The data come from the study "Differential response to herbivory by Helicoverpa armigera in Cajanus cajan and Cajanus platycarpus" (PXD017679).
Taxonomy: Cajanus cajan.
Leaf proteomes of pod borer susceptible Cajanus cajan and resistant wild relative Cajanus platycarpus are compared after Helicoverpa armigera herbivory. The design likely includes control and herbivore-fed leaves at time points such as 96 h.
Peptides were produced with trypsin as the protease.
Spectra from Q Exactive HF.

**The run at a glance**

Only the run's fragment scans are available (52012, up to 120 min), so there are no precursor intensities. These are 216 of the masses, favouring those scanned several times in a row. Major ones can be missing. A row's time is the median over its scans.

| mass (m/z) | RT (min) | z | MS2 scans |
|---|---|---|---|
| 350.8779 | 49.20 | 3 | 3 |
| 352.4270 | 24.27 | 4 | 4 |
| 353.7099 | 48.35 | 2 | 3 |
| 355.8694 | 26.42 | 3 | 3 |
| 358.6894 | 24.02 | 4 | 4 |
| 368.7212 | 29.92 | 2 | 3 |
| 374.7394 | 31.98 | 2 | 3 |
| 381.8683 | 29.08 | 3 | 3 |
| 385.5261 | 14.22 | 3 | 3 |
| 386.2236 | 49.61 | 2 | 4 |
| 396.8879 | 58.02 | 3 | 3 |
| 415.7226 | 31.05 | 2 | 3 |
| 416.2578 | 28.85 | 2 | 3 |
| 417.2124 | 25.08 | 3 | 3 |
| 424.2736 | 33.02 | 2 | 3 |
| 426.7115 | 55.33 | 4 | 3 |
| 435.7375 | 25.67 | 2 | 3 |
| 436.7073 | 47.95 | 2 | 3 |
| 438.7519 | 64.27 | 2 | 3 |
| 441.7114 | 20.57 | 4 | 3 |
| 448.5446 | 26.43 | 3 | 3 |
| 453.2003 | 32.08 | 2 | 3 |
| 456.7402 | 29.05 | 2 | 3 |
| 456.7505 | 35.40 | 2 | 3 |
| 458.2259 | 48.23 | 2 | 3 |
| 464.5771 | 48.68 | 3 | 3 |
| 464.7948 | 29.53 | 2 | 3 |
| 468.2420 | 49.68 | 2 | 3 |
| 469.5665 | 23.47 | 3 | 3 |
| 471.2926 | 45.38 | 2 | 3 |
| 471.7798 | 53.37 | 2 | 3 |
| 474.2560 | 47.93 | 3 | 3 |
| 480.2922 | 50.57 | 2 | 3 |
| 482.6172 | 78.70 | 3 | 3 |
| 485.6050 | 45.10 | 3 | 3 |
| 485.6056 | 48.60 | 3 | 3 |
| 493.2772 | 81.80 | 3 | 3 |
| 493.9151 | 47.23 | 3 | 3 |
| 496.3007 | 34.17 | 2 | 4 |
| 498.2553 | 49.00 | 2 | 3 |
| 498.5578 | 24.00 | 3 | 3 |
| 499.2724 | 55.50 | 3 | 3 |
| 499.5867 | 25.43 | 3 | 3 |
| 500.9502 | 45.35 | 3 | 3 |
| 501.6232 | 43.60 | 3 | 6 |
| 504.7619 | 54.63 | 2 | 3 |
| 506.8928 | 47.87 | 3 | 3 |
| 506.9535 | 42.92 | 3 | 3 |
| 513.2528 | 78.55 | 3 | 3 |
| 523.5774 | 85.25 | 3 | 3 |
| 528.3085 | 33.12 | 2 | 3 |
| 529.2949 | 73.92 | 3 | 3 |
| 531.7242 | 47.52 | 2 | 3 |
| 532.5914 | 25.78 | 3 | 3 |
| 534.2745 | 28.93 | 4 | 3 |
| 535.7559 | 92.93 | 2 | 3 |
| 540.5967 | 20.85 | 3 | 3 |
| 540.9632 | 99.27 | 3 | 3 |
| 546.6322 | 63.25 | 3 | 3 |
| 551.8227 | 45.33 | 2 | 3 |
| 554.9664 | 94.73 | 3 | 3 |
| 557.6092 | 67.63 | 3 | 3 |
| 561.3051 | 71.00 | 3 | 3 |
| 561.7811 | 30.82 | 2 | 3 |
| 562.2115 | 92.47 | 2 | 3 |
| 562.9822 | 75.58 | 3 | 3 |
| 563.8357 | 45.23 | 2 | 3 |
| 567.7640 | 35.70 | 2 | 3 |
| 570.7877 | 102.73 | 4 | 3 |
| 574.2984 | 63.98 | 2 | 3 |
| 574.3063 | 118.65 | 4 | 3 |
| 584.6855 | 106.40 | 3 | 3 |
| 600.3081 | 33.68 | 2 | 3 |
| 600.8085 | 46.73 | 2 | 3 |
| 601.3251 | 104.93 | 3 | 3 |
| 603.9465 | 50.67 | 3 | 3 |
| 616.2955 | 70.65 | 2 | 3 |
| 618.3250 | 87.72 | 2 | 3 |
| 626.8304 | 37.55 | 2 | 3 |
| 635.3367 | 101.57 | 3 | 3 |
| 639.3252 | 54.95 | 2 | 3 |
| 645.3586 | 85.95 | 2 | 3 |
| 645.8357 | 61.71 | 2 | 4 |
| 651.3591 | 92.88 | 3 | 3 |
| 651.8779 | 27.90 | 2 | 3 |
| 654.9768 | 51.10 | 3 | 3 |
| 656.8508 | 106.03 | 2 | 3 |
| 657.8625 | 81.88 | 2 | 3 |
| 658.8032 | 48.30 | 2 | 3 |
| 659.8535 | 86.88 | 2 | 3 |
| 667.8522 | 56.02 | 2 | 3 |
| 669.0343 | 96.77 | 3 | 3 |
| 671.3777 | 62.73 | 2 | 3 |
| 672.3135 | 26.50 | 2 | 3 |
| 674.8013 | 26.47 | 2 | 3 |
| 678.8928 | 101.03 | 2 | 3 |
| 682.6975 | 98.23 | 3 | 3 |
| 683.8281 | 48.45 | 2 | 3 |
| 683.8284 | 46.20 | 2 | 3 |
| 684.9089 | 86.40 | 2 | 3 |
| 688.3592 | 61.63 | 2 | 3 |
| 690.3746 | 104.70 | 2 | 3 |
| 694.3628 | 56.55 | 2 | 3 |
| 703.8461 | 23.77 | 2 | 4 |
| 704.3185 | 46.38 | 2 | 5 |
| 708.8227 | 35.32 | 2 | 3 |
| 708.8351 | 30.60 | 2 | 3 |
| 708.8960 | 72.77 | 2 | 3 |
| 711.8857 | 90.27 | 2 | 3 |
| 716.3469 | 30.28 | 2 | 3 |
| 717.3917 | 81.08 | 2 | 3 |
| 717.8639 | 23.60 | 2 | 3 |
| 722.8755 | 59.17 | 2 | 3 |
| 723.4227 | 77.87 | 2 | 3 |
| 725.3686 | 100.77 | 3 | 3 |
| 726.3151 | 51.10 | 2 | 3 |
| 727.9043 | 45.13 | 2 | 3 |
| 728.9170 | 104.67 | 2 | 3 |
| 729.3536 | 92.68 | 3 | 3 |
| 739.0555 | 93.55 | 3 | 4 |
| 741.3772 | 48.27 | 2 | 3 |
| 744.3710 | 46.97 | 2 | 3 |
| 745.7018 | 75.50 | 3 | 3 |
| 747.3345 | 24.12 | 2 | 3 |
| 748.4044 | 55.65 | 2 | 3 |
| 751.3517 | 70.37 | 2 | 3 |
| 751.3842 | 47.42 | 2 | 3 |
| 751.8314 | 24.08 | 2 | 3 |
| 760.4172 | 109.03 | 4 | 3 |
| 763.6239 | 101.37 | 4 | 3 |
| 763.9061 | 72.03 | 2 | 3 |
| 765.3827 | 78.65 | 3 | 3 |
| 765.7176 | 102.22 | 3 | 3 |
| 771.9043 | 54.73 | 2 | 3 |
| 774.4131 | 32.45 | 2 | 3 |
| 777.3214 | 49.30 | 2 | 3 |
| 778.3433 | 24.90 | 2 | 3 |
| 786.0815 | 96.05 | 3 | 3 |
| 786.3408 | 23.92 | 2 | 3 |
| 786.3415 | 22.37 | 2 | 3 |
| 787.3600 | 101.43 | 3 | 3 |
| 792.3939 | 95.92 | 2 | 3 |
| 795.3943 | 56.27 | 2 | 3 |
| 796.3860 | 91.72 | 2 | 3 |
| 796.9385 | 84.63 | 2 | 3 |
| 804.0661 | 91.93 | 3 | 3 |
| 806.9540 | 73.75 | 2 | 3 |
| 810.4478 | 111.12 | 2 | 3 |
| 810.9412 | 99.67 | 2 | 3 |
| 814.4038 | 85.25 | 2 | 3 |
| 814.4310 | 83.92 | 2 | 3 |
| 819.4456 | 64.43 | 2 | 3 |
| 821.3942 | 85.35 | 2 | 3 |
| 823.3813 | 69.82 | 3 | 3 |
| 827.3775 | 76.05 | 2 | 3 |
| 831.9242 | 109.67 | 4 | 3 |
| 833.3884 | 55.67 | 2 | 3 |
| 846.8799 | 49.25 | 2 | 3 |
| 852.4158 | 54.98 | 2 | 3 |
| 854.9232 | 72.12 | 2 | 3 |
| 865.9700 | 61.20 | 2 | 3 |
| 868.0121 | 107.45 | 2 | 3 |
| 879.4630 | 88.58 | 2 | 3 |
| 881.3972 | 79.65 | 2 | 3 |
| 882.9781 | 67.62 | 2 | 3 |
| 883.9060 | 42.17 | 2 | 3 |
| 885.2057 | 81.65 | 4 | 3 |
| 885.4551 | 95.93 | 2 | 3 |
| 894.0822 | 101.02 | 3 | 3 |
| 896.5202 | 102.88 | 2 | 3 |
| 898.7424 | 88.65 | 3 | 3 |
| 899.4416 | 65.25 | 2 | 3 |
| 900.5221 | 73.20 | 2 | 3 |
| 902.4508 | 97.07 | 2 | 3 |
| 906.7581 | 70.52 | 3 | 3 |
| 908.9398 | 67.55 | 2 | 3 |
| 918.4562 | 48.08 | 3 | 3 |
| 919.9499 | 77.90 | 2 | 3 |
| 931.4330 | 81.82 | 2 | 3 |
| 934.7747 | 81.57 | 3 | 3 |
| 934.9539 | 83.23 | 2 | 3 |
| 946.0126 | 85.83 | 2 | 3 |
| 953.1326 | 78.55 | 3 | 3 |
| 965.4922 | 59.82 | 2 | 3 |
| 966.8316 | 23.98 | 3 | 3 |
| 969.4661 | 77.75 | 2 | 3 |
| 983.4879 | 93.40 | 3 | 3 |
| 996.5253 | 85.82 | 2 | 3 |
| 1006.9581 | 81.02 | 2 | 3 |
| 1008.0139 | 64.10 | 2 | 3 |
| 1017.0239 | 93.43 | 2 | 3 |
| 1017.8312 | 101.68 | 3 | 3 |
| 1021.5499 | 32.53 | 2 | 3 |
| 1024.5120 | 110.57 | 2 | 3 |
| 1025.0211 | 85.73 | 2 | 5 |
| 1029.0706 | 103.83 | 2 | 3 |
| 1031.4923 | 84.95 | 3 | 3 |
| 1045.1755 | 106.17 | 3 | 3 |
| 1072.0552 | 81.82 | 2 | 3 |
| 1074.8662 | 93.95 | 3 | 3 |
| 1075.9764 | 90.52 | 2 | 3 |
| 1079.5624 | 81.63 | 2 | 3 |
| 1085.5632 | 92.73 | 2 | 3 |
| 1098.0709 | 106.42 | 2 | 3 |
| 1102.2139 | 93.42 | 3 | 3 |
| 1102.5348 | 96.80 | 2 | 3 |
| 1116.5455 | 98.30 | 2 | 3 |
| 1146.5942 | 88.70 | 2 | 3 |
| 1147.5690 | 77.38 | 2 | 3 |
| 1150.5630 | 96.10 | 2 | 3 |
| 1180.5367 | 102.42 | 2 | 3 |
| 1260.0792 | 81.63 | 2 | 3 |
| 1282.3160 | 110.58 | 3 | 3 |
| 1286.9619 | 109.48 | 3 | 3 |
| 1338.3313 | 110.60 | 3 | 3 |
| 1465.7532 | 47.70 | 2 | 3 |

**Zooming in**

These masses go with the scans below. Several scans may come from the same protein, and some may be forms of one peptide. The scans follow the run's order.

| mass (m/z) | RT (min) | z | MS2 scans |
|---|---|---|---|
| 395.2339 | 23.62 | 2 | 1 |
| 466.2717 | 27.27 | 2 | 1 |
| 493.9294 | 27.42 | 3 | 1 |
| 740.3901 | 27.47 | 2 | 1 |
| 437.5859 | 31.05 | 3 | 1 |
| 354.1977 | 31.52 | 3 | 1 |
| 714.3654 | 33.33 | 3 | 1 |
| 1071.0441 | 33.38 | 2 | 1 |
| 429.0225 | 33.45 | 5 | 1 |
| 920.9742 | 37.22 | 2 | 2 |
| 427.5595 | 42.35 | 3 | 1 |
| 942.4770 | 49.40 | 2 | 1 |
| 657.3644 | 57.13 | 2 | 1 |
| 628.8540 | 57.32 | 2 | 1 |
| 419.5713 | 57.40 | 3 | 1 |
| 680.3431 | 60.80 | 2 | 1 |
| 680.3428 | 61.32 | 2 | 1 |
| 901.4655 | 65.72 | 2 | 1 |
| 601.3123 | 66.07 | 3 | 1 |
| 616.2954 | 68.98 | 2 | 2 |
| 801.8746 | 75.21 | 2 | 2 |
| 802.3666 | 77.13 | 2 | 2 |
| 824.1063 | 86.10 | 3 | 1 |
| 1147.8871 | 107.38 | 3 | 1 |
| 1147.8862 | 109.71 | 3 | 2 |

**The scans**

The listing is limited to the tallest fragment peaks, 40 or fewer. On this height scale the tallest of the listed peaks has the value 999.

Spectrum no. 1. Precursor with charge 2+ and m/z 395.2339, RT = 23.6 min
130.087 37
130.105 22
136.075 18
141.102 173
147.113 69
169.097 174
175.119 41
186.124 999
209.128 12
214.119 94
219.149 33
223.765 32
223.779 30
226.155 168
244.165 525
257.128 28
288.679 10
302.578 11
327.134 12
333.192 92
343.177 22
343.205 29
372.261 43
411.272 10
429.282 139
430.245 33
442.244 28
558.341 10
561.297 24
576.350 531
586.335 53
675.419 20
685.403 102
Suggested sequence: NVFGKPK
Assignment confidence: very strong, 99%
Annotation: 130.09 y1-NH3; 147.11 y1; 186.12 a2; 214.12 b2; 226.16 y2-H2O; 244.17 y2; 288.68 y5^2; 333.19 a3; 343.18 b3-H2O; 372.26 y3; 411.27 y4-H2O; 429.28 y4; 430.25 FGKP internal; 576.35 y5; 675.42 y6

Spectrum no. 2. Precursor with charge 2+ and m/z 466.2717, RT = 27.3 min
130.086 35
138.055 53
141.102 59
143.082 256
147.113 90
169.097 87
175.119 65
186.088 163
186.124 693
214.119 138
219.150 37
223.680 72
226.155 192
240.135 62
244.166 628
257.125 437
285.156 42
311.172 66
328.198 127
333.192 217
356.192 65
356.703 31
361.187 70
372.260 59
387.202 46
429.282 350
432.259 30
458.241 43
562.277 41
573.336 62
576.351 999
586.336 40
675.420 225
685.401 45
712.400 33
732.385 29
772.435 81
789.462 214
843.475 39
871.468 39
Against scan 1, this peptide measures about 142.08 Da heavier. Recurring here: that scan's y1, y2, y3, y4, y5 and y6. Shifted by that mass: that scan's b2 to 356.19 (b4 here).
Suggested sequence: AANVFGKPK
Assignment confidence: very strong, 99%
Annotation: 130.09 y1-NH3; 143.08 b2; 147.11 y1; 186.09 AN internal; 186.12 GK internal; 214.12 NV internal; 226.16 y2-H2O; 244.17 y2; 257.13 b3; 285.16 ANV internal; 328.20 a4; 333.19 FGK internal; 356.19 b4; 361.19 NVF internal; 372.26 y3; 429.28 y4; 432.26 VFGK internal; 576.35 y5; 675.42 y6; 772.44 y7-NH3; 789.46 y7; 843.48 y8-NH3

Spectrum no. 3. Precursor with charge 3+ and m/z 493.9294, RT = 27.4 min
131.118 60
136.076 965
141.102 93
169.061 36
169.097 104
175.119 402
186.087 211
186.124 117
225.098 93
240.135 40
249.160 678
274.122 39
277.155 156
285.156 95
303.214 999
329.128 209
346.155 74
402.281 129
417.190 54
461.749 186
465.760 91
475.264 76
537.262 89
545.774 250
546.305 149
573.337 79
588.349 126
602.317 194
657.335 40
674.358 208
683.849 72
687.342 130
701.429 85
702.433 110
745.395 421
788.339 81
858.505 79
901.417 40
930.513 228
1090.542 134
Suggested sequence: LYIC[Carbamidomethyl]K[Carbamidomethyl]AQAGDKR
Assignment confidence: strong, 90%
Annotation: 136.08 immonium Y; 175.12 y1; 249.16 a2; 274.12 IC[Carbamidomethyl] internal; 277.16 b2; 303.21 y2; 346.16 C[Carbamidomethyl]K[Carbamidomethyl] internal; 417.19 C[Carbamidomethyl]K[Carbamidomethyl]A internal; 465.76 y8^2; 475.26 y4; 537.26 y9-NH3^2; 545.77 y9^2; 546.31 y5; 602.32 y10^2; 657.34 y6-NH3; 674.36 y6; 683.85 y11^2; 745.40 y7; 930.51 y8; 1090.54 y9

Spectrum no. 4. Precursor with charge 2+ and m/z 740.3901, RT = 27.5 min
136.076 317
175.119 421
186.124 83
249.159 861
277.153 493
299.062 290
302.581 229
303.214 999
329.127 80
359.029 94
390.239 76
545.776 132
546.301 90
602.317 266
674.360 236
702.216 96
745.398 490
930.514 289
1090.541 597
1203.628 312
The same neutral mass as scan 3, at another charge and at about the same time. Shared peaks include that scan's y2, y5, y6, y7, y8, y9, y9^2 and y10^2.
Suggested sequence: LYIC[Carbamidomethyl]K[Carbamidomethyl]AQAGDKR
Assignment confidence: strong, 90%
Annotation: 136.08 immonium Y; 175.12 y1; 249.16 a2; 277.15 b2; 303.21 y2; 390.24 b3; 545.78 y9^2; 546.30 y5; 602.32 y10^2; 674.36 y6; 745.40 y7; 930.51 y8; 1090.54 y9; 1203.63 y10

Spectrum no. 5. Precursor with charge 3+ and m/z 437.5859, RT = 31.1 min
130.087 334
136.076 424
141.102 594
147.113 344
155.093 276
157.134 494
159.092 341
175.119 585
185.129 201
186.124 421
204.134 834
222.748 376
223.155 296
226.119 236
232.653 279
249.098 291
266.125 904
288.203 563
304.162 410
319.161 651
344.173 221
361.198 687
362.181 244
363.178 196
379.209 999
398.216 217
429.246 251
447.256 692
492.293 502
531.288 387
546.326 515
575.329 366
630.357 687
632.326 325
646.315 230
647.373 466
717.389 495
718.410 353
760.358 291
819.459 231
Suggested sequence: HQLITATVKDGK
Assignment confidence: very strong, 99%
Annotation: 130.09 y1-NH3; 147.11 y1; 186.12 y2-H2O; 204.13 y2; 249.10 b2-NH3; 266.13 b2; 319.16 y3; 361.20 b3-H2O; 362.18 b3-NH3; 379.21 b3; 429.25 y4-H2O; 447.26 y4; 492.29 b4; 546.33 y5; 575.33 b5-H2O; 647.37 y6; 718.41 y7; 819.46 y8

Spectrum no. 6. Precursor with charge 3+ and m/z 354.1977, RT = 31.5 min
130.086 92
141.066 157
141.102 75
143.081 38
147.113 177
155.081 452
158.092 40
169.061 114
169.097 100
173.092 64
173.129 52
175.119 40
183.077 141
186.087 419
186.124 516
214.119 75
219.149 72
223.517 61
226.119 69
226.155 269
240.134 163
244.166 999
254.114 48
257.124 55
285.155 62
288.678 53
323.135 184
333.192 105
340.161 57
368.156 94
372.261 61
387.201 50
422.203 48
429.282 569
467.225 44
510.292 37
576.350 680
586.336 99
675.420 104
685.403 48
Compared with scan 2, this peptide measures about 129.04 Da heavier. The peaks in common include scan 2's y1, y2, y3, y4, y5 and y6.
Suggested sequence: EAANVFGKPK
Assignment confidence: very strong, 99%
Annotation: 130.09 y1-NH3; 143.08 AA internal; 147.11 y1; 158.09 AN-CO internal; 173.09 a2; 183.08 b2-H2O; 186.09 AN internal; 186.12 GK internal; 214.12 NV internal; 226.16 y2-H2O; 244.17 y2; 254.11 b3-H2O; 257.12 AAN internal; 285.16 ANV internal; 288.68 y5^2; 333.19 FGK internal; 368.16 b4-H2O; 372.26 y3; 429.28 y4; 467.23 b5-H2O; 576.35 y5; 675.42 y6

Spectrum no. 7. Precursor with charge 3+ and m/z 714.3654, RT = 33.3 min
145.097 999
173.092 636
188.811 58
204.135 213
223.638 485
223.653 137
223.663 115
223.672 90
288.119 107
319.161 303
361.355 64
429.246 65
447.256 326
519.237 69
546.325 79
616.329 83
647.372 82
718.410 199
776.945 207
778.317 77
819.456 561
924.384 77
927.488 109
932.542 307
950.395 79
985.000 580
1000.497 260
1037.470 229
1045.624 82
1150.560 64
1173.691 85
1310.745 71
Compared with scan 5, the neutral mass is about 830.34 Da heavier. Shared peaks include scan 5's y2, y3, y4, y5, y6, y7 and y8.
Suggested sequence: TADGDEGGKHQLITATVKDGK
Assignment confidence: very strong, 99%
Annotation: 145.10 a2; 173.09 b2; 204.14 y2; 288.12 b3; 319.16 y3; 429.25 y4-H2O; 447.26 y4; 546.33 y5; 647.37 y6; 718.41 y7; 776.95 y15^2; 819.46 y8; 927.49 y18^2; 932.54 y9; 950.40 b10-H2O; 985.00 y19^2; 1045.62 y10; 1173.69 y11; 1310.75 y12

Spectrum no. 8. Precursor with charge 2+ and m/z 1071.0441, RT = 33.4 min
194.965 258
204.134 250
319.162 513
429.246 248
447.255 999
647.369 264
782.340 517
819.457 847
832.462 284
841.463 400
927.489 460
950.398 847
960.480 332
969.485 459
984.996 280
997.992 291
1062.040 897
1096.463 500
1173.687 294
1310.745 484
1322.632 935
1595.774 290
The same neutral mass as scan 7, at another charge and at about the same time. The peaks in common include that scan's y3, y4, y6, y8, y11, y12, y18^2 and y19^2.
Suggested sequence: TADGDEGGKHQLITATVKDGK
Assignment confidence: very strong, 99%
Annotation: 204.13 y2; 319.16 y3; 429.25 y4-H2O; 447.26 y4; 647.37 y6; 819.46 y8; 832.46 y16-H2O^2; 841.46 y16^2; 927.49 y18^2; 950.40 b10-H2O; 960.48 b19-H2O^2; 969.49 b19^2; 985.00 y19^2; 997.99 b20^2; 1062.04 precursor-H2O^2; 1096.46 b11; 1173.69 y11; 1310.75 y12; 1322.63 b13; 1595.77 b16

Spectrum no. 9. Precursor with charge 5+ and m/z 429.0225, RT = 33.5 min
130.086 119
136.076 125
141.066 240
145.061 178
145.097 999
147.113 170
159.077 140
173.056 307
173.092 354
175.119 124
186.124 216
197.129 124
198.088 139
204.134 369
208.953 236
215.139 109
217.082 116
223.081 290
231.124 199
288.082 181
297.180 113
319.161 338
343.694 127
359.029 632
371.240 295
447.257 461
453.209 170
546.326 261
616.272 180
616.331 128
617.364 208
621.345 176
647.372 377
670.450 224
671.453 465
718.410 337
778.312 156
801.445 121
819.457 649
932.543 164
The same neutral mass as scan 7, in a different charge state and at about the same time. Recurring here: that scan's y2, y3, y4, y5, y6, y7, y8 and y9.
Suggested sequence: TADGDEGGKHQLITATVKDGK
Assignment confidence: very strong, 99%
Annotation: 130.09 y1-NH3; 145.06 DG-CO internal; 145.10 a2; 147.11 y1; 173.06 DG internal; 173.09 b2; 186.12 y2-H2O; 197.13 IT-H2O internal; 204.13 y2; 215.14 IT internal; 288.08 DGD internal; 319.16 y3; 447.26 y4; 546.33 y5; 647.37 y6; 718.41 y7; 801.45 y8-H2O; 819.46 y8; 932.54 y9

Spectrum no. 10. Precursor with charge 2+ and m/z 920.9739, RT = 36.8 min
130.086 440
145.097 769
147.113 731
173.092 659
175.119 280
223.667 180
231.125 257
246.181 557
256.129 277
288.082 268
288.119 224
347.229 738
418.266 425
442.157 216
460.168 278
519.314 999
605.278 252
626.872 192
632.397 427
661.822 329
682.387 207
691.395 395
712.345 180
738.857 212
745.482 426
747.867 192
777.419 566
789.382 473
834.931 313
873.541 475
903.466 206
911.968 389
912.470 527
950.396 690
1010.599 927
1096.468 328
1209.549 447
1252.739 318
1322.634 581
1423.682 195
Against scan 8, this peptide measures about 300.14 Da lighter. Recurring here: scan 8's b11 and b13. Shifted by that mass: that scan's y4 to 147.11 (y1 here), y6 to 347.23 (y3 here), y8 to 519.31 (y5 here), y11 to 873.54 (y8 here), y12 to 1010.60 (y9 here).
Suggested sequence: TADGDEGGKHQLITATVK
Assignment confidence: very strong, 99%
Annotation: 130.09 y1-NH3; 145.10 a2; 147.11 y1; 173.09 b2; 246.18 y2; 288.08 DGD internal; 288.12 b3; 347.23 y3; 418.27 y4; 442.16 b5-H2O; 460.17 b5; 519.31 y5; 605.28 b12^2; 626.87 y12^2; 632.40 y6; 661.82 b13^2; 682.39 y13-H2O^2; 691.40 y13^2; 712.35 b14^2; 738.86 b15-H2O^2; 745.48 y7; 747.87 b15^2; 777.42 y15^2; 789.38 b16-H2O^2; 834.93 y16^2; 873.54 y8; 911.97 precursor-H2O^2; 912.47 precursor-H2O^2 13C; 950.40 b10-H2O; 1010.60 y9; 1096.47 b11; 1209.55 b12; 1252.74 y12; 1322.63 b13; 1423.68 b14

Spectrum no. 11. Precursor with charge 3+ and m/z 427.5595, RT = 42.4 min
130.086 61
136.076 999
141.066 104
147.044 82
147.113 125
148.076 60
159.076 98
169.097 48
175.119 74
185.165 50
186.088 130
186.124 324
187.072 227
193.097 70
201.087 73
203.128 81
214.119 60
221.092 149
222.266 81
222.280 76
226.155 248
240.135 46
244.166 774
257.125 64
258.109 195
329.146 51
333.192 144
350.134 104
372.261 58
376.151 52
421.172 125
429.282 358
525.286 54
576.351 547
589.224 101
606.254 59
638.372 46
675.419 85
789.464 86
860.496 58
Relative to scan 6, this peptide measures about 220.09 Da heavier. The peaks in common include that scan's y1, y2, y3, y4, y5 and y6.
Suggested sequence: YGEAANVFGKPK
Assignment confidence: very strong, 99%
Annotation: 130.09 y1-NH3; 136.08 immonium Y; 147.11 y1; 159.08 GE-CO internal; 186.09 AN internal; 186.12 GK internal; 187.07 GE internal; 193.10 a2; 201.09 EA internal; 214.12 NV internal; 221.09 b2; 226.16 y2-H2O; 244.17 y2; 257.13 AAN internal; 258.11 GEA internal; 329.15 GEAA internal; 333.19 FGK internal; 350.13 b3; 372.26 y3; 421.17 b4; 429.28 y4; 576.35 y5; 589.22 b6-NH3; 606.25 b6; 675.42 y6; 789.46 y7; 860.50 y8

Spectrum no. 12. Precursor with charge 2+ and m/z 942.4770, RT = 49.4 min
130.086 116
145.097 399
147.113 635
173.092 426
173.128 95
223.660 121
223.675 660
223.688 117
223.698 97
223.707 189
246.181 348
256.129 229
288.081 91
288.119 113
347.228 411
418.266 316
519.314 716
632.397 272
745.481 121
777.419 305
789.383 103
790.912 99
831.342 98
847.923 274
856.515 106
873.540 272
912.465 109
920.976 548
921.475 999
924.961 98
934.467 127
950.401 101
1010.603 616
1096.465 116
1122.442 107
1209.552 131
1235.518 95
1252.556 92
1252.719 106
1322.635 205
Against scan 10, the neutral mass is about 43.01 Da heavier. The peaks in common include scan 10's y2, y3, y4, y5, y6, y7, y8 and y9. Shifted by that mass: scan 10's b12 to 1252.56.
Suggested sequence: TADGDEGGK[Carbamyl]HQLITATVK
Assignment confidence: strong, 85%
Annotation: 130.09 y1-NH3; 145.10 a2; 147.11 y1; 173.09 b2; 246.18 y2; 288.08 DGD internal; 288.12 b3; 347.23 y3; 418.27 y4; 519.31 y5; 632.40 y6; 745.48 y7; 847.92 y16-NH3^2; 856.52 y8-NH3; 873.54 y8; 1010.60 y9; 1122.44 b11-NH3; 1235.52 b12-NH3; 1252.56 b12

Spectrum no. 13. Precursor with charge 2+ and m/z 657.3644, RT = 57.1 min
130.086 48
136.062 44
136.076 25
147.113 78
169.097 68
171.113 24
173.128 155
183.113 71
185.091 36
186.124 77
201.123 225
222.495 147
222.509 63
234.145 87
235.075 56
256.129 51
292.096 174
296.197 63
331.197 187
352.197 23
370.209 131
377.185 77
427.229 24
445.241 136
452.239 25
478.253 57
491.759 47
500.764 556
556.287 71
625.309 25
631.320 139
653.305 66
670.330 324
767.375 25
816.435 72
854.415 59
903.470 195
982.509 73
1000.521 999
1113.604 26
Suggested sequence: LSIPSK[Carbamidomethyl]WNPSK
Assignment confidence: strong, 90%
Annotation: 130.09 y1-NH3; 147.11 y1; 173.13 a2; 183.11 b2-H2O; 185.09 PS internal; 201.12 b2; 234.15 y2; 296.20 b3-H2O; 331.20 y3; 352.20 PSK[Carbamidomethyl]-H2O internal; 370.21 PSK[Carbamidomethyl] internal; 427.23 y4-H2O; 445.24 y4; 452.24 y7^2; 491.76 y8-H2O^2; 500.76 y8^2; 556.29 PSK[Carbamidomethyl]W internal; 631.32 y5; 670.33 PSK[Carbamidomethyl]WN internal; 816.44 y6; 903.47 y7; 982.51 y8-H2O; 1000.52 y8; 1113.60 y9

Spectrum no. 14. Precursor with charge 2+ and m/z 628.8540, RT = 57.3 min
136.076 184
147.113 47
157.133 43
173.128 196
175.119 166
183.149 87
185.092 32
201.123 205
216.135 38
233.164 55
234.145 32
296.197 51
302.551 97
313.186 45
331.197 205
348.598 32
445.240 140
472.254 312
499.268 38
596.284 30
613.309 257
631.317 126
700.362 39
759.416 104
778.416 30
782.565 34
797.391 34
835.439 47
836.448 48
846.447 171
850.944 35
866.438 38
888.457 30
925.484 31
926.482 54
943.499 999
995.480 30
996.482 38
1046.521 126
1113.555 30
Against scan 13, this peptide measures about 57.02 Da lighter. The peaks in common include scan 13's b2, y1, y2, y3, y4 and y5. Shifted by that mass, divided by the ion's charge: that scan's y6 to 759.42, y7 to 846.45, y8 to 943.50, y8^2 to 472.25.
Suggested sequence: LSIPSKWNPSK
Assignment confidence: very strong, 99%
Annotation: 147.11 y1; 173.13 a2; 185.09 PS internal; 201.12 b2; 216.14 y2-H2O; 234.15 y2; 296.20 b3-H2O; 313.19 y3-H2O; 331.20 y3; 445.24 y4; 472.25 y8^2; 499.27 PSKW internal; 613.31 y5-H2O; 631.32 y5; 759.42 y6; 846.45 y7; 925.48 y8-H2O; 943.50 y8

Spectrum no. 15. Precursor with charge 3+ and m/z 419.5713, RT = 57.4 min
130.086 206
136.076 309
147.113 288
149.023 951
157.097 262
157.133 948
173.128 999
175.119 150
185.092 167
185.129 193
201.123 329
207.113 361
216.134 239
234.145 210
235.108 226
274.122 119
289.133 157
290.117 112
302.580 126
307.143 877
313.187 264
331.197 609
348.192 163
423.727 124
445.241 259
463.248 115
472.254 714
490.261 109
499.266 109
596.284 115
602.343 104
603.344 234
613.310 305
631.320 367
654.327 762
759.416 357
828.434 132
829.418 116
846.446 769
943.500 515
The same neutral mass as scan 14, at another charge and at about the same time. Shared peaks include that scan's y2, y3, y4, y5, y6, y7, y8 and y8^2.
Suggested sequence: LSIPSKWNPSK
Assignment confidence: very strong, 99%
Annotation: 130.09 y1-NH3; 147.11 y1; 157.10 y3-H2O^2; 173.13 a2; 185.09 PS internal; 201.12 b2; 216.13 y2-H2O; 234.15 y2; 313.19 y3-H2O; 331.20 y3; 423.73 y7^2; 445.24 y4; 463.25 y8-H2O^2; 472.25 y8^2; 499.27 PSKW internal; 613.31 y5-H2O; 631.32 y5; 759.42 y6; 828.43 y7-H2O; 829.42 y7-NH3; 846.45 y7; 943.50 y8

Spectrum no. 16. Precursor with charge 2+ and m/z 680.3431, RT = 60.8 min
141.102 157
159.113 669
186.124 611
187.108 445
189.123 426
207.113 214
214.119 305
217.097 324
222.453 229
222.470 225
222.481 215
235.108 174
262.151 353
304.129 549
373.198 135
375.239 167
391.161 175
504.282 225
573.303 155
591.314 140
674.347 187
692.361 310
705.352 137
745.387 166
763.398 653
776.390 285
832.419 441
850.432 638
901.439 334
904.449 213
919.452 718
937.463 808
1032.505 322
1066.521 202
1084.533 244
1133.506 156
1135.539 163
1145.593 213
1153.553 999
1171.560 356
Suggested sequence: KFVESTASSFSVA
Assignment confidence: strong, 95%
Alternative assignments: KVFESTASSFSVA [very weak, 5%]
Two adjacent residues could be the other way round.
Annotation for the first candidate: 159.11 SV-CO internal; 187.11 SV internal; 189.12 y2; 207.11 SF-CO internal; 217.10 SF-H2O internal; 235.11 SF internal; 373.20 b7-H2O^2; 375.24 b3; 504.28 b4; 573.30 b5-H2O; 591.31 b5; 674.35 b6-H2O; 692.36 b6; 745.39 b7-H2O; 763.40 b7; 832.42 b8-H2O; 850.43 b8; 919.45 b9-H2O; 937.46 b9; 1066.52 b10-H2O; 1084.53 b10; 1153.55 b11-H2O; 1171.56 b11

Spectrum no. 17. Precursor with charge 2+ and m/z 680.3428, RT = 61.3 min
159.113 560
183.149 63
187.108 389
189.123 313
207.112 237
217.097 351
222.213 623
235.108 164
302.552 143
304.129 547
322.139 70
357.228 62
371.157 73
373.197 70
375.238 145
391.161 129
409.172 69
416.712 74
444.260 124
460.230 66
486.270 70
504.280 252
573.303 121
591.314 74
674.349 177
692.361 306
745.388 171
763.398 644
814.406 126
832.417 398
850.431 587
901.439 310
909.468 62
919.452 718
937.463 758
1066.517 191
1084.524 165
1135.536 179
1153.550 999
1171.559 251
The same precursor as scan 16. Recurring here: scan 16's b5, b6, b7, b8, b9, b10, b11 and y2.
Suggested sequence: KFVESTASSFSVA
Assignment confidence: strong, 95%
Annotation: 159.11 SV-CO internal; 187.11 SV internal; 189.12 y2; 207.11 SF-CO internal; 217.10 SF-H2O internal; 235.11 SF internal; 304.13 SSF-H2O internal; 322.14 SSF internal; 357.23 b3-H2O; 373.20 b7-H2O^2; 375.24 b3; 409.17 SSFS internal; 416.71 b8-H2O^2; 460.23 b9-H2O^2; 486.27 b4-H2O; 504.28 b4; 573.30 b5-H2O; 591.31 b5; 674.35 b6-H2O; 692.36 b6; 745.39 b7-H2O; 763.40 b7; 832.42 b8-H2O; 850.43 b8; 909.47 a9; 919.45 b9-H2O; 937.46 b9; 1066.52 b10-H2O; 1084.52 b10; 1153.55 b11-H2O; 1171.56 b11

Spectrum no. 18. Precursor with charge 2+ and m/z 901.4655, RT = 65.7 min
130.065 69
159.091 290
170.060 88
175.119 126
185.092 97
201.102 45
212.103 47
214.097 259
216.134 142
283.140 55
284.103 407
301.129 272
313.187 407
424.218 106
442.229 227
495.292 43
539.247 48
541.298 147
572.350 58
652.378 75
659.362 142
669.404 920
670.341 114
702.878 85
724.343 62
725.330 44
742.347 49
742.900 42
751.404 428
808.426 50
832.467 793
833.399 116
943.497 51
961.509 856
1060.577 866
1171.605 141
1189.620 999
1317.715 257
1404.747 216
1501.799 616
Suggested sequence: WNPSKEVEYPGQVLR
Assignment confidence: very strong, 99%
Annotation: 159.09 immonium W; 175.12 y1; 185.09 PS internal; 212.10 NP internal; 216.13 SK internal; 283.14 PGQ internal; 284.10 b2-NH3; 301.13 b2; 313.19 PSK internal; 442.23 PSKE internal; 495.29 PGQVL internal; 541.30 PSKEV internal; 572.35 y5; 652.38 y6-NH3; 659.36 y11^2; 669.40 y6; 670.34 PSKEVE internal; 702.88 y12^2; 724.34 b6-H2O; 725.33 b6-NH3; 742.35 b6; 751.40 y13^2; 808.43 y14^2; 832.47 y7; 943.50 y8-H2O; 961.51 y8; 1060.58 y9; 1171.61 y10-H2O; 1189.62 y10; 1317.72 y11; 1404.75 y12; 1501.80 y13

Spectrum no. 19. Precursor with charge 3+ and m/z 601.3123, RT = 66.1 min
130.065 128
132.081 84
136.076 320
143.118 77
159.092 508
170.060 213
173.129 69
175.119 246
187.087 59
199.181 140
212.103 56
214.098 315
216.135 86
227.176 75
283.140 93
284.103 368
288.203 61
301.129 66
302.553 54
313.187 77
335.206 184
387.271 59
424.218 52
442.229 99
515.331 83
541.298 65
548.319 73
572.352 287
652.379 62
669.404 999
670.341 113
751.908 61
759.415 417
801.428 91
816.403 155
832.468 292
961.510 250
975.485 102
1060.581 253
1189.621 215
Same neutral mass as scan 18, at another charge and at about the same time. The peaks in common include that scan's b2, y1, y5, y6, y7, y8, y9 and y10.
Suggested sequence: WNPSKEVEYPGQVLR
Assignment confidence: very strong, 99%
Annotation: 136.08 immonium Y; 159.09 immonium W; 175.12 y1; 212.10 NP internal; 216.14 SK internal; 283.14 PGQ internal; 284.10 b2-NH3; 288.20 y2; 301.13 b2; 313.19 PSK internal; 335.21 y6^2; 387.27 y3; 442.23 PSKE internal; 515.33 y4; 541.30 PSKEV internal; 572.35 y5; 652.38 y6-NH3; 669.40 y6; 670.34 PSKEVE internal; 832.47 y7; 961.51 y8; 1060.58 y9; 1189.62 y10

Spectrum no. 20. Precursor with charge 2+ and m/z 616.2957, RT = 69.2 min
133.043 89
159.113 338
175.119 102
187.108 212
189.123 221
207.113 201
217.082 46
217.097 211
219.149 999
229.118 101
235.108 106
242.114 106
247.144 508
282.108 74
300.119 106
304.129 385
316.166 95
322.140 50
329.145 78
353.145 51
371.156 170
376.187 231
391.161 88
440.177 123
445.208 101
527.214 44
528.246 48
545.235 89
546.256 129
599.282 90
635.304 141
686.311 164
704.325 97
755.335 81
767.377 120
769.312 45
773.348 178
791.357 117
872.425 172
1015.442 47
Compared with scan 17, the neutral mass is about 128.09 Da lighter. The peaks in common include scan 17's y2. Shifted by that mass: that scan's b3 to 247.14 (b2 here), b4 to 376.19 (b3 here), b7 to 635.30 (b6 here).
Suggested sequence: FVESTASSFSVA
Assignment confidence: strong, 90%
Annotation: 159.11 SV-CO internal; 187.11 SV internal; 189.12 y2; 207.11 SF-CO internal; 217.08 ES internal; 217.10 SF-H2O internal; 219.15 a2; 229.12 VE internal; 235.11 SF internal; 247.14 b2; 304.13 SSF-H2O internal; 322.14 SSF internal; 376.19 b3; 445.21 b4-H2O; 546.26 b5-H2O; 635.30 b6; 704.33 b7-H2O; 791.36 b8-H2O

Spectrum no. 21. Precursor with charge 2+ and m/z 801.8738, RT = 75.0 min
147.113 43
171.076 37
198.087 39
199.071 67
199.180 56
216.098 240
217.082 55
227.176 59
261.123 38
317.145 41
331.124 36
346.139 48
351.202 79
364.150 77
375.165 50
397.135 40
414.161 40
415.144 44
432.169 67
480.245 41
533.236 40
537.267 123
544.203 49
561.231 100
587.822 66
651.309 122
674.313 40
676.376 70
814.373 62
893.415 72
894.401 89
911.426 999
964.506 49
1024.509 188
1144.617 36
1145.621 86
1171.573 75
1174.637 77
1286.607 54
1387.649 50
Suggested sequence: TNTDFLPYNGEGFK
Assignment confidence: very strong, 99%
Annotation: 147.11 y1; 198.09 b2-H2O; 199.07 b2-NH3; 216.10 b2; 217.08 TD internal; 261.12 PY internal; 317.15 b3; 331.12 NTD internal; 346.14 TDF-H2O internal; 351.20 y3; 364.15 TDF internal; 375.17 PYN internal; 414.16 b4-H2O; 415.14 b4-NH3; 432.17 b4; 480.25 y4; 537.27 y5; 561.23 b5-H2O; 651.31 y6; 674.31 b6-H2O; 814.37 y7; 893.42 y8-H2O; 894.40 y8-NH3; 911.43 y8; 1024.51 y9; 1171.57 y10; 1286.61 y11; 1387.65 y12

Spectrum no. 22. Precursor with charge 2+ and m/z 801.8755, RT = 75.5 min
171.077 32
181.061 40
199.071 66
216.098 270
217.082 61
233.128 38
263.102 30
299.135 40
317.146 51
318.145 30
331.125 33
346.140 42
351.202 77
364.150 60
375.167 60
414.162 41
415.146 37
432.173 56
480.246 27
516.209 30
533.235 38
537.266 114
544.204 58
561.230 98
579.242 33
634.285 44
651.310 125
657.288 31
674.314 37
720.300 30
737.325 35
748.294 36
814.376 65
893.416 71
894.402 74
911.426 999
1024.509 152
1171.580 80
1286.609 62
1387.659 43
Same precursor as scan 21. Recurring here: scan 21's y5, y6, y7, y8, y9, y10, y11 and y12.
Suggested sequence: TNTDFLPYNGEGFK
Assignment confidence: very strong, 99%
Annotation: 199.07 b2-NH3; 216.10 b2; 217.08 TD internal; 263.10 DF internal; 299.14 b3-H2O; 317.15 b3; 331.13 NTD internal; 346.14 TDF-H2O internal; 351.20 y3; 364.15 TDF internal; 375.17 PYN internal; 414.16 b4-H2O; 415.15 b4-NH3; 432.17 b4; 480.25 y4; 537.27 y5; 561.23 b5-H2O; 579.24 b5; 634.29 y6-NH3; 651.31 y6; 674.31 b6-H2O; 814.38 y7; 893.42 y8-H2O; 894.40 y8-NH3; 911.43 y8; 1024.51 y9; 1171.58 y10; 1286.61 y11; 1387.66 y12

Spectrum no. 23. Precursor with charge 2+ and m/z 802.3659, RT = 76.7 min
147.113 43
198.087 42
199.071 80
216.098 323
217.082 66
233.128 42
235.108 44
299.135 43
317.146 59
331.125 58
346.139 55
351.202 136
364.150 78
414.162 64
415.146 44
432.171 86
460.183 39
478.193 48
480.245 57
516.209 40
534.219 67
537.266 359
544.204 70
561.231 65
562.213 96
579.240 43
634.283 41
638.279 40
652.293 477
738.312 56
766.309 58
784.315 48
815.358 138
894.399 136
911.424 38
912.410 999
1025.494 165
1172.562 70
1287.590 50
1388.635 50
Compared with scan 22, this peptide measures about 0.98 Da heavier. Shared peaks include scan 22's b2, b3, b4, b5, y3, y4 and y5. Shifted by that mass: scan 22's y6 to 652.29, y7 to 815.36, y8 to 912.41, y9 to 1025.49, y10 to 1172.56.
Suggested sequence: TNTDFLPYN[Deamidated]GEGFK
Assignment confidence: very strong, 99%
Annotation: 147.11 y1; 198.09 b2-H2O; 199.07 b2-NH3; 216.10 b2; 217.08 TD internal; 299.14 b3-H2O; 317.15 b3; 331.13 NTD internal; 346.14 TDF-H2O internal; 351.20 y3; 364.15 TDF internal; 414.16 b4-H2O; 415.15 b4-NH3; 432.17 b4; 478.19 NTDF internal; 480.25 y4; 537.27 y5; 561.23 b5-H2O; 562.21 b5-NH3; 579.24 b5; 634.28 y6-H2O; 652.29 y6; 815.36 y7; 894.40 y8-H2O; 912.41 y8; 1025.49 y9; 1172.56 y10; 1287.59 y11; 1388.64 y12

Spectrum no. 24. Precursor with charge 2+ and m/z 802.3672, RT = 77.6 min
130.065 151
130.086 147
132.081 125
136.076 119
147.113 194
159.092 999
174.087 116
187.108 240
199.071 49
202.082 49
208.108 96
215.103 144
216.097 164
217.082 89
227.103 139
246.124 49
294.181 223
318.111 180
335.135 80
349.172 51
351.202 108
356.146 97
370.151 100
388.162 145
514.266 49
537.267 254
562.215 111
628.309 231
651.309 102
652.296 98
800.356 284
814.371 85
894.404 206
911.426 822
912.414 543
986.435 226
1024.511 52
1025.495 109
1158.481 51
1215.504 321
Same precursor as scan 23. A modification may sit on another residue here, which would move the fragments between the two sites. The peaks in common include that scan's y1, y3 and y5.
Suggested sequence: TN[Deamidated]TDFLPYNGEGFK
Assignment confidence: moderate, 70%
Annotation: 130.09 y1-NH3; 136.08 immonium Y; 147.11 y1; 199.07 b2-H2O; 217.08 b2; 294.18 y2; 335.14 YNG internal; 351.20 y3; 537.27 y5; 562.22 b5-H2O; 651.31 y6; 814.37 y7; 894.40 y8-NH3; 911.43 y8; 1024.51 y9

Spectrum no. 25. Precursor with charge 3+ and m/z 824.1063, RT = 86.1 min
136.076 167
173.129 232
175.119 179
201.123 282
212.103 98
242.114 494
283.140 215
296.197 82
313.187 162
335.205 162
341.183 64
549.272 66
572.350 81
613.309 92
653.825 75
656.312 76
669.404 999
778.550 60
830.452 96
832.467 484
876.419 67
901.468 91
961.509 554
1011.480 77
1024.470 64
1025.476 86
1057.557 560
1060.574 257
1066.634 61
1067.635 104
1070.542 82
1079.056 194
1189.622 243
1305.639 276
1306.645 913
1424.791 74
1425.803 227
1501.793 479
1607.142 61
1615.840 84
Compared with scan 18, the neutral mass is about 668.38 Da heavier. Shared peaks include scan 18's y1, y5, y7, y8, y9, y10 and y13.
Suggested sequence: LSIPSK[Carbamyl]WNPSKEVEYPGQVLR
Assignment confidence: strong, 90%
Annotation: 136.08 immonium Y; 173.13 a2; 175.12 y1; 201.12 b2; 212.10 NP internal; 283.14 PGQ internal; 296.20 b3-H2O; 313.19 PSK internal; 335.21 b6^2; 572.35 y5; 656.31 PSK[Carbamyl]WN internal; 832.47 y7; 901.47 b15^2; 961.51 y8; 1060.57 y9; 1070.54 y18-NH3^2; 1079.06 y18^2; 1189.62 y10; 1501.79 y13; 1615.84 y14

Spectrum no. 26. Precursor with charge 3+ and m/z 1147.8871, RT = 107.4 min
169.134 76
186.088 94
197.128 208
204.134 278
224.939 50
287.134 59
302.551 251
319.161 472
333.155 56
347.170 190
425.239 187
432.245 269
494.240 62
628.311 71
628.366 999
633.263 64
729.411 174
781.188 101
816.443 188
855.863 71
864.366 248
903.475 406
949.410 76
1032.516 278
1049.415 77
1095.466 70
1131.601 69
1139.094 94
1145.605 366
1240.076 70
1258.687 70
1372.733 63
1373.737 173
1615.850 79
Suggested sequence: QAFFGQTDAEGGFDANAVATANILESSTPVIDGK
Assignment confidence: strong, 90%
Annotation: 169.13 PV-CO internal; 186.09 GQ internal; 197.13 PV internal; 204.13 y2; 287.13 GQT internal; 319.16 y3; 333.16 FGQ internal; 347.17 b3; 425.24 PVID internal; 432.25 y4; 494.24 b4; 628.37 y6; 729.41 y7; 816.44 y8; 903.48 y9; 949.41 b9-NH3; 1032.52 y10; 1095.47 b10; 1145.61 y11; 1258.69 y12; 1372.73 y13; 1615.85 y16

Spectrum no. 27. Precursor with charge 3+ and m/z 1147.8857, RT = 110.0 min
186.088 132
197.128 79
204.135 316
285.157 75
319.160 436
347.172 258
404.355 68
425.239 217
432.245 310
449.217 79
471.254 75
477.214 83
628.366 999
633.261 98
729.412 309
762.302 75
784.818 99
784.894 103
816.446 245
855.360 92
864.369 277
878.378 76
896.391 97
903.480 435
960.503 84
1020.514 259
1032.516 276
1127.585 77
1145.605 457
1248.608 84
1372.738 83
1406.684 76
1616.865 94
The same precursor as scan 26, but 3 min later. Recurring here: scan 26's y4, y6, y7, y8, y9, y10, y11 and y13.
Suggested sequence: QAFFGQTDAEGGFDANAVATANILESSTPVIDGK
Assignment confidence: strong, 90%
Annotation: 186.09 GQ internal; 197.13 PV internal; 204.14 y2; 285.16 NAV internal; 319.16 y3; 347.17 b3; 425.24 PVID internal; 432.25 y4; 477.21 b4-NH3; 628.37 y6; 729.41 y7; 816.45 y8; 878.38 b8-NH3; 903.48 y9; 1032.52 y10; 1127.59 y11-H2O; 1145.61 y11; 1372.74 y13

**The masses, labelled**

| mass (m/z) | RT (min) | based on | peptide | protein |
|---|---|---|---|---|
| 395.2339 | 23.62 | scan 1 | NVFGKPK | 23 kDa subunit of oxygen evolving system of photosystem II (A0A151RKE1) |
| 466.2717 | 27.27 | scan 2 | AANVFGKPK | 23 kDa subunit of oxygen evolving system of photosystem II (A0A151RKE1) |
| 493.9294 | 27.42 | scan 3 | LYIC[Carbamidomethyl]K[Carbamidomethyl]AQAGDKR | 23 kDa subunit of oxygen evolving system of photosystem II (A0A151RKE1) |
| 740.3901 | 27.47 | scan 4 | LYIC[Carbamidomethyl]K[Carbamidomethyl]AQAGDKR | 23 kDa subunit of oxygen evolving system of photosystem II (A0A151RKE1) |
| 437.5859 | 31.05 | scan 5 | HQLITATVKDGK | 23 kDa subunit of oxygen evolving system of photosystem II (A0A151RKE1) |
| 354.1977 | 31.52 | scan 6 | EAANVFGKPK | 23 kDa subunit of oxygen evolving system of photosystem II (A0A151RKE1) |
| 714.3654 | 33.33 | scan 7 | TADGDEGGKHQLITATVKDGK | 23 kDa subunit of oxygen evolving system of photosystem II (A0A151RKE1) |
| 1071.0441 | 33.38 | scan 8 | TADGDEGGKHQLITATVKDGK | 23 kDa subunit of oxygen evolving system of photosystem II (A0A151RKE1) |
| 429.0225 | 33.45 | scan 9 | TADGDEGGKHQLITATVKDGK | 23 kDa subunit of oxygen evolving system of photosystem II (A0A151RKE1) |
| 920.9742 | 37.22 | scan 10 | TADGDEGGKHQLITATVK | 23 kDa subunit of oxygen evolving system of photosystem II (A0A151RKE1) |
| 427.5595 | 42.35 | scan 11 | YGEAANVFGKPK | 23 kDa subunit of oxygen evolving system of photosystem II (A0A151RKE1) |
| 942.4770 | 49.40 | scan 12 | TADGDEGGK[Carbamyl]HQLITATVK | 23 kDa subunit of oxygen evolving system of photosystem II (A0A151RKE1) |
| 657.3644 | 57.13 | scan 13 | LSIPSK[Carbamidomethyl]WNPSK | 23 kDa subunit of oxygen evolving system of photosystem II (A0A151RKE1) |
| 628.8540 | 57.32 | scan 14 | LSIPSKWNPSK | 23 kDa subunit of oxygen evolving system of photosystem II (A0A151RKE1) |
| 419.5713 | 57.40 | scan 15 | LSIPSKWNPSK | 23 kDa subunit of oxygen evolving system of photosystem II (A0A151RKE1) |
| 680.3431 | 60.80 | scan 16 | KFVESTASSFSVA | 23 kDa subunit of oxygen evolving system of photosystem II (A0A151RKE1) |
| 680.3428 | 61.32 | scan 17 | KFVESTASSFSVA | 23 kDa subunit of oxygen evolving system of photosystem II (A0A151RKE1) |
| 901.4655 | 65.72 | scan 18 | WNPSKEVEYPGQVLR | 23 kDa subunit of oxygen evolving system of photosystem II (A0A151RKE1) |
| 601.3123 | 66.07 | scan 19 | WNPSKEVEYPGQVLR | 23 kDa subunit of oxygen evolving system of photosystem II (A0A151RKE1) |
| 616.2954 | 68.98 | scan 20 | FVESTASSFSVA | 23 kDa subunit of oxygen evolving system of photosystem II (A0A151RKE1) |
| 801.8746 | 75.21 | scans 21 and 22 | TNTDFLPYNGEGFK | 23 kDa subunit of oxygen evolving system of photosystem II (A0A151RKE1) |
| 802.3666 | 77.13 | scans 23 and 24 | TNTDFLPYN[Deamidated]GEGFK | 23 kDa subunit of oxygen evolving system of photosystem II (A0A151RKE1) |
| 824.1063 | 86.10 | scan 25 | LSIPSK[Carbamyl]WNPSKEVEYPGQVLR | 23 kDa subunit of oxygen evolving system of photosystem II (A0A151RKE1) |
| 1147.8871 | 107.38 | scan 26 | QAFFGQTDAEGGFDANAVATANILESSTPVIDGK | 23 kDa subunit of oxygen evolving system of photosystem II (A0A151RKE1) |
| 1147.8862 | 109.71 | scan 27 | QAFFGQTDAEGGFDANAVATANILESSTPVIDGK | 23 kDa subunit of oxygen evolving system of photosystem II (A0A151RKE1) |

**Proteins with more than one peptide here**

- Scans 1, 2, 3, 4, 5, 6, 7, 8, 9, 10, 11, 12, 13, 14, 15, 16, 17, 18, 19, 20, 21, 22, 23, 25, 26 and 27: 15 peptides of 23 kDa subunit of oxygen evolving system of photosystem II (KK1_035549, A0A151RKE1). These scans cover residues 41-87, 130-163, 174-206 and 213-225 of its 225 residues. Scan 24 may belong here too.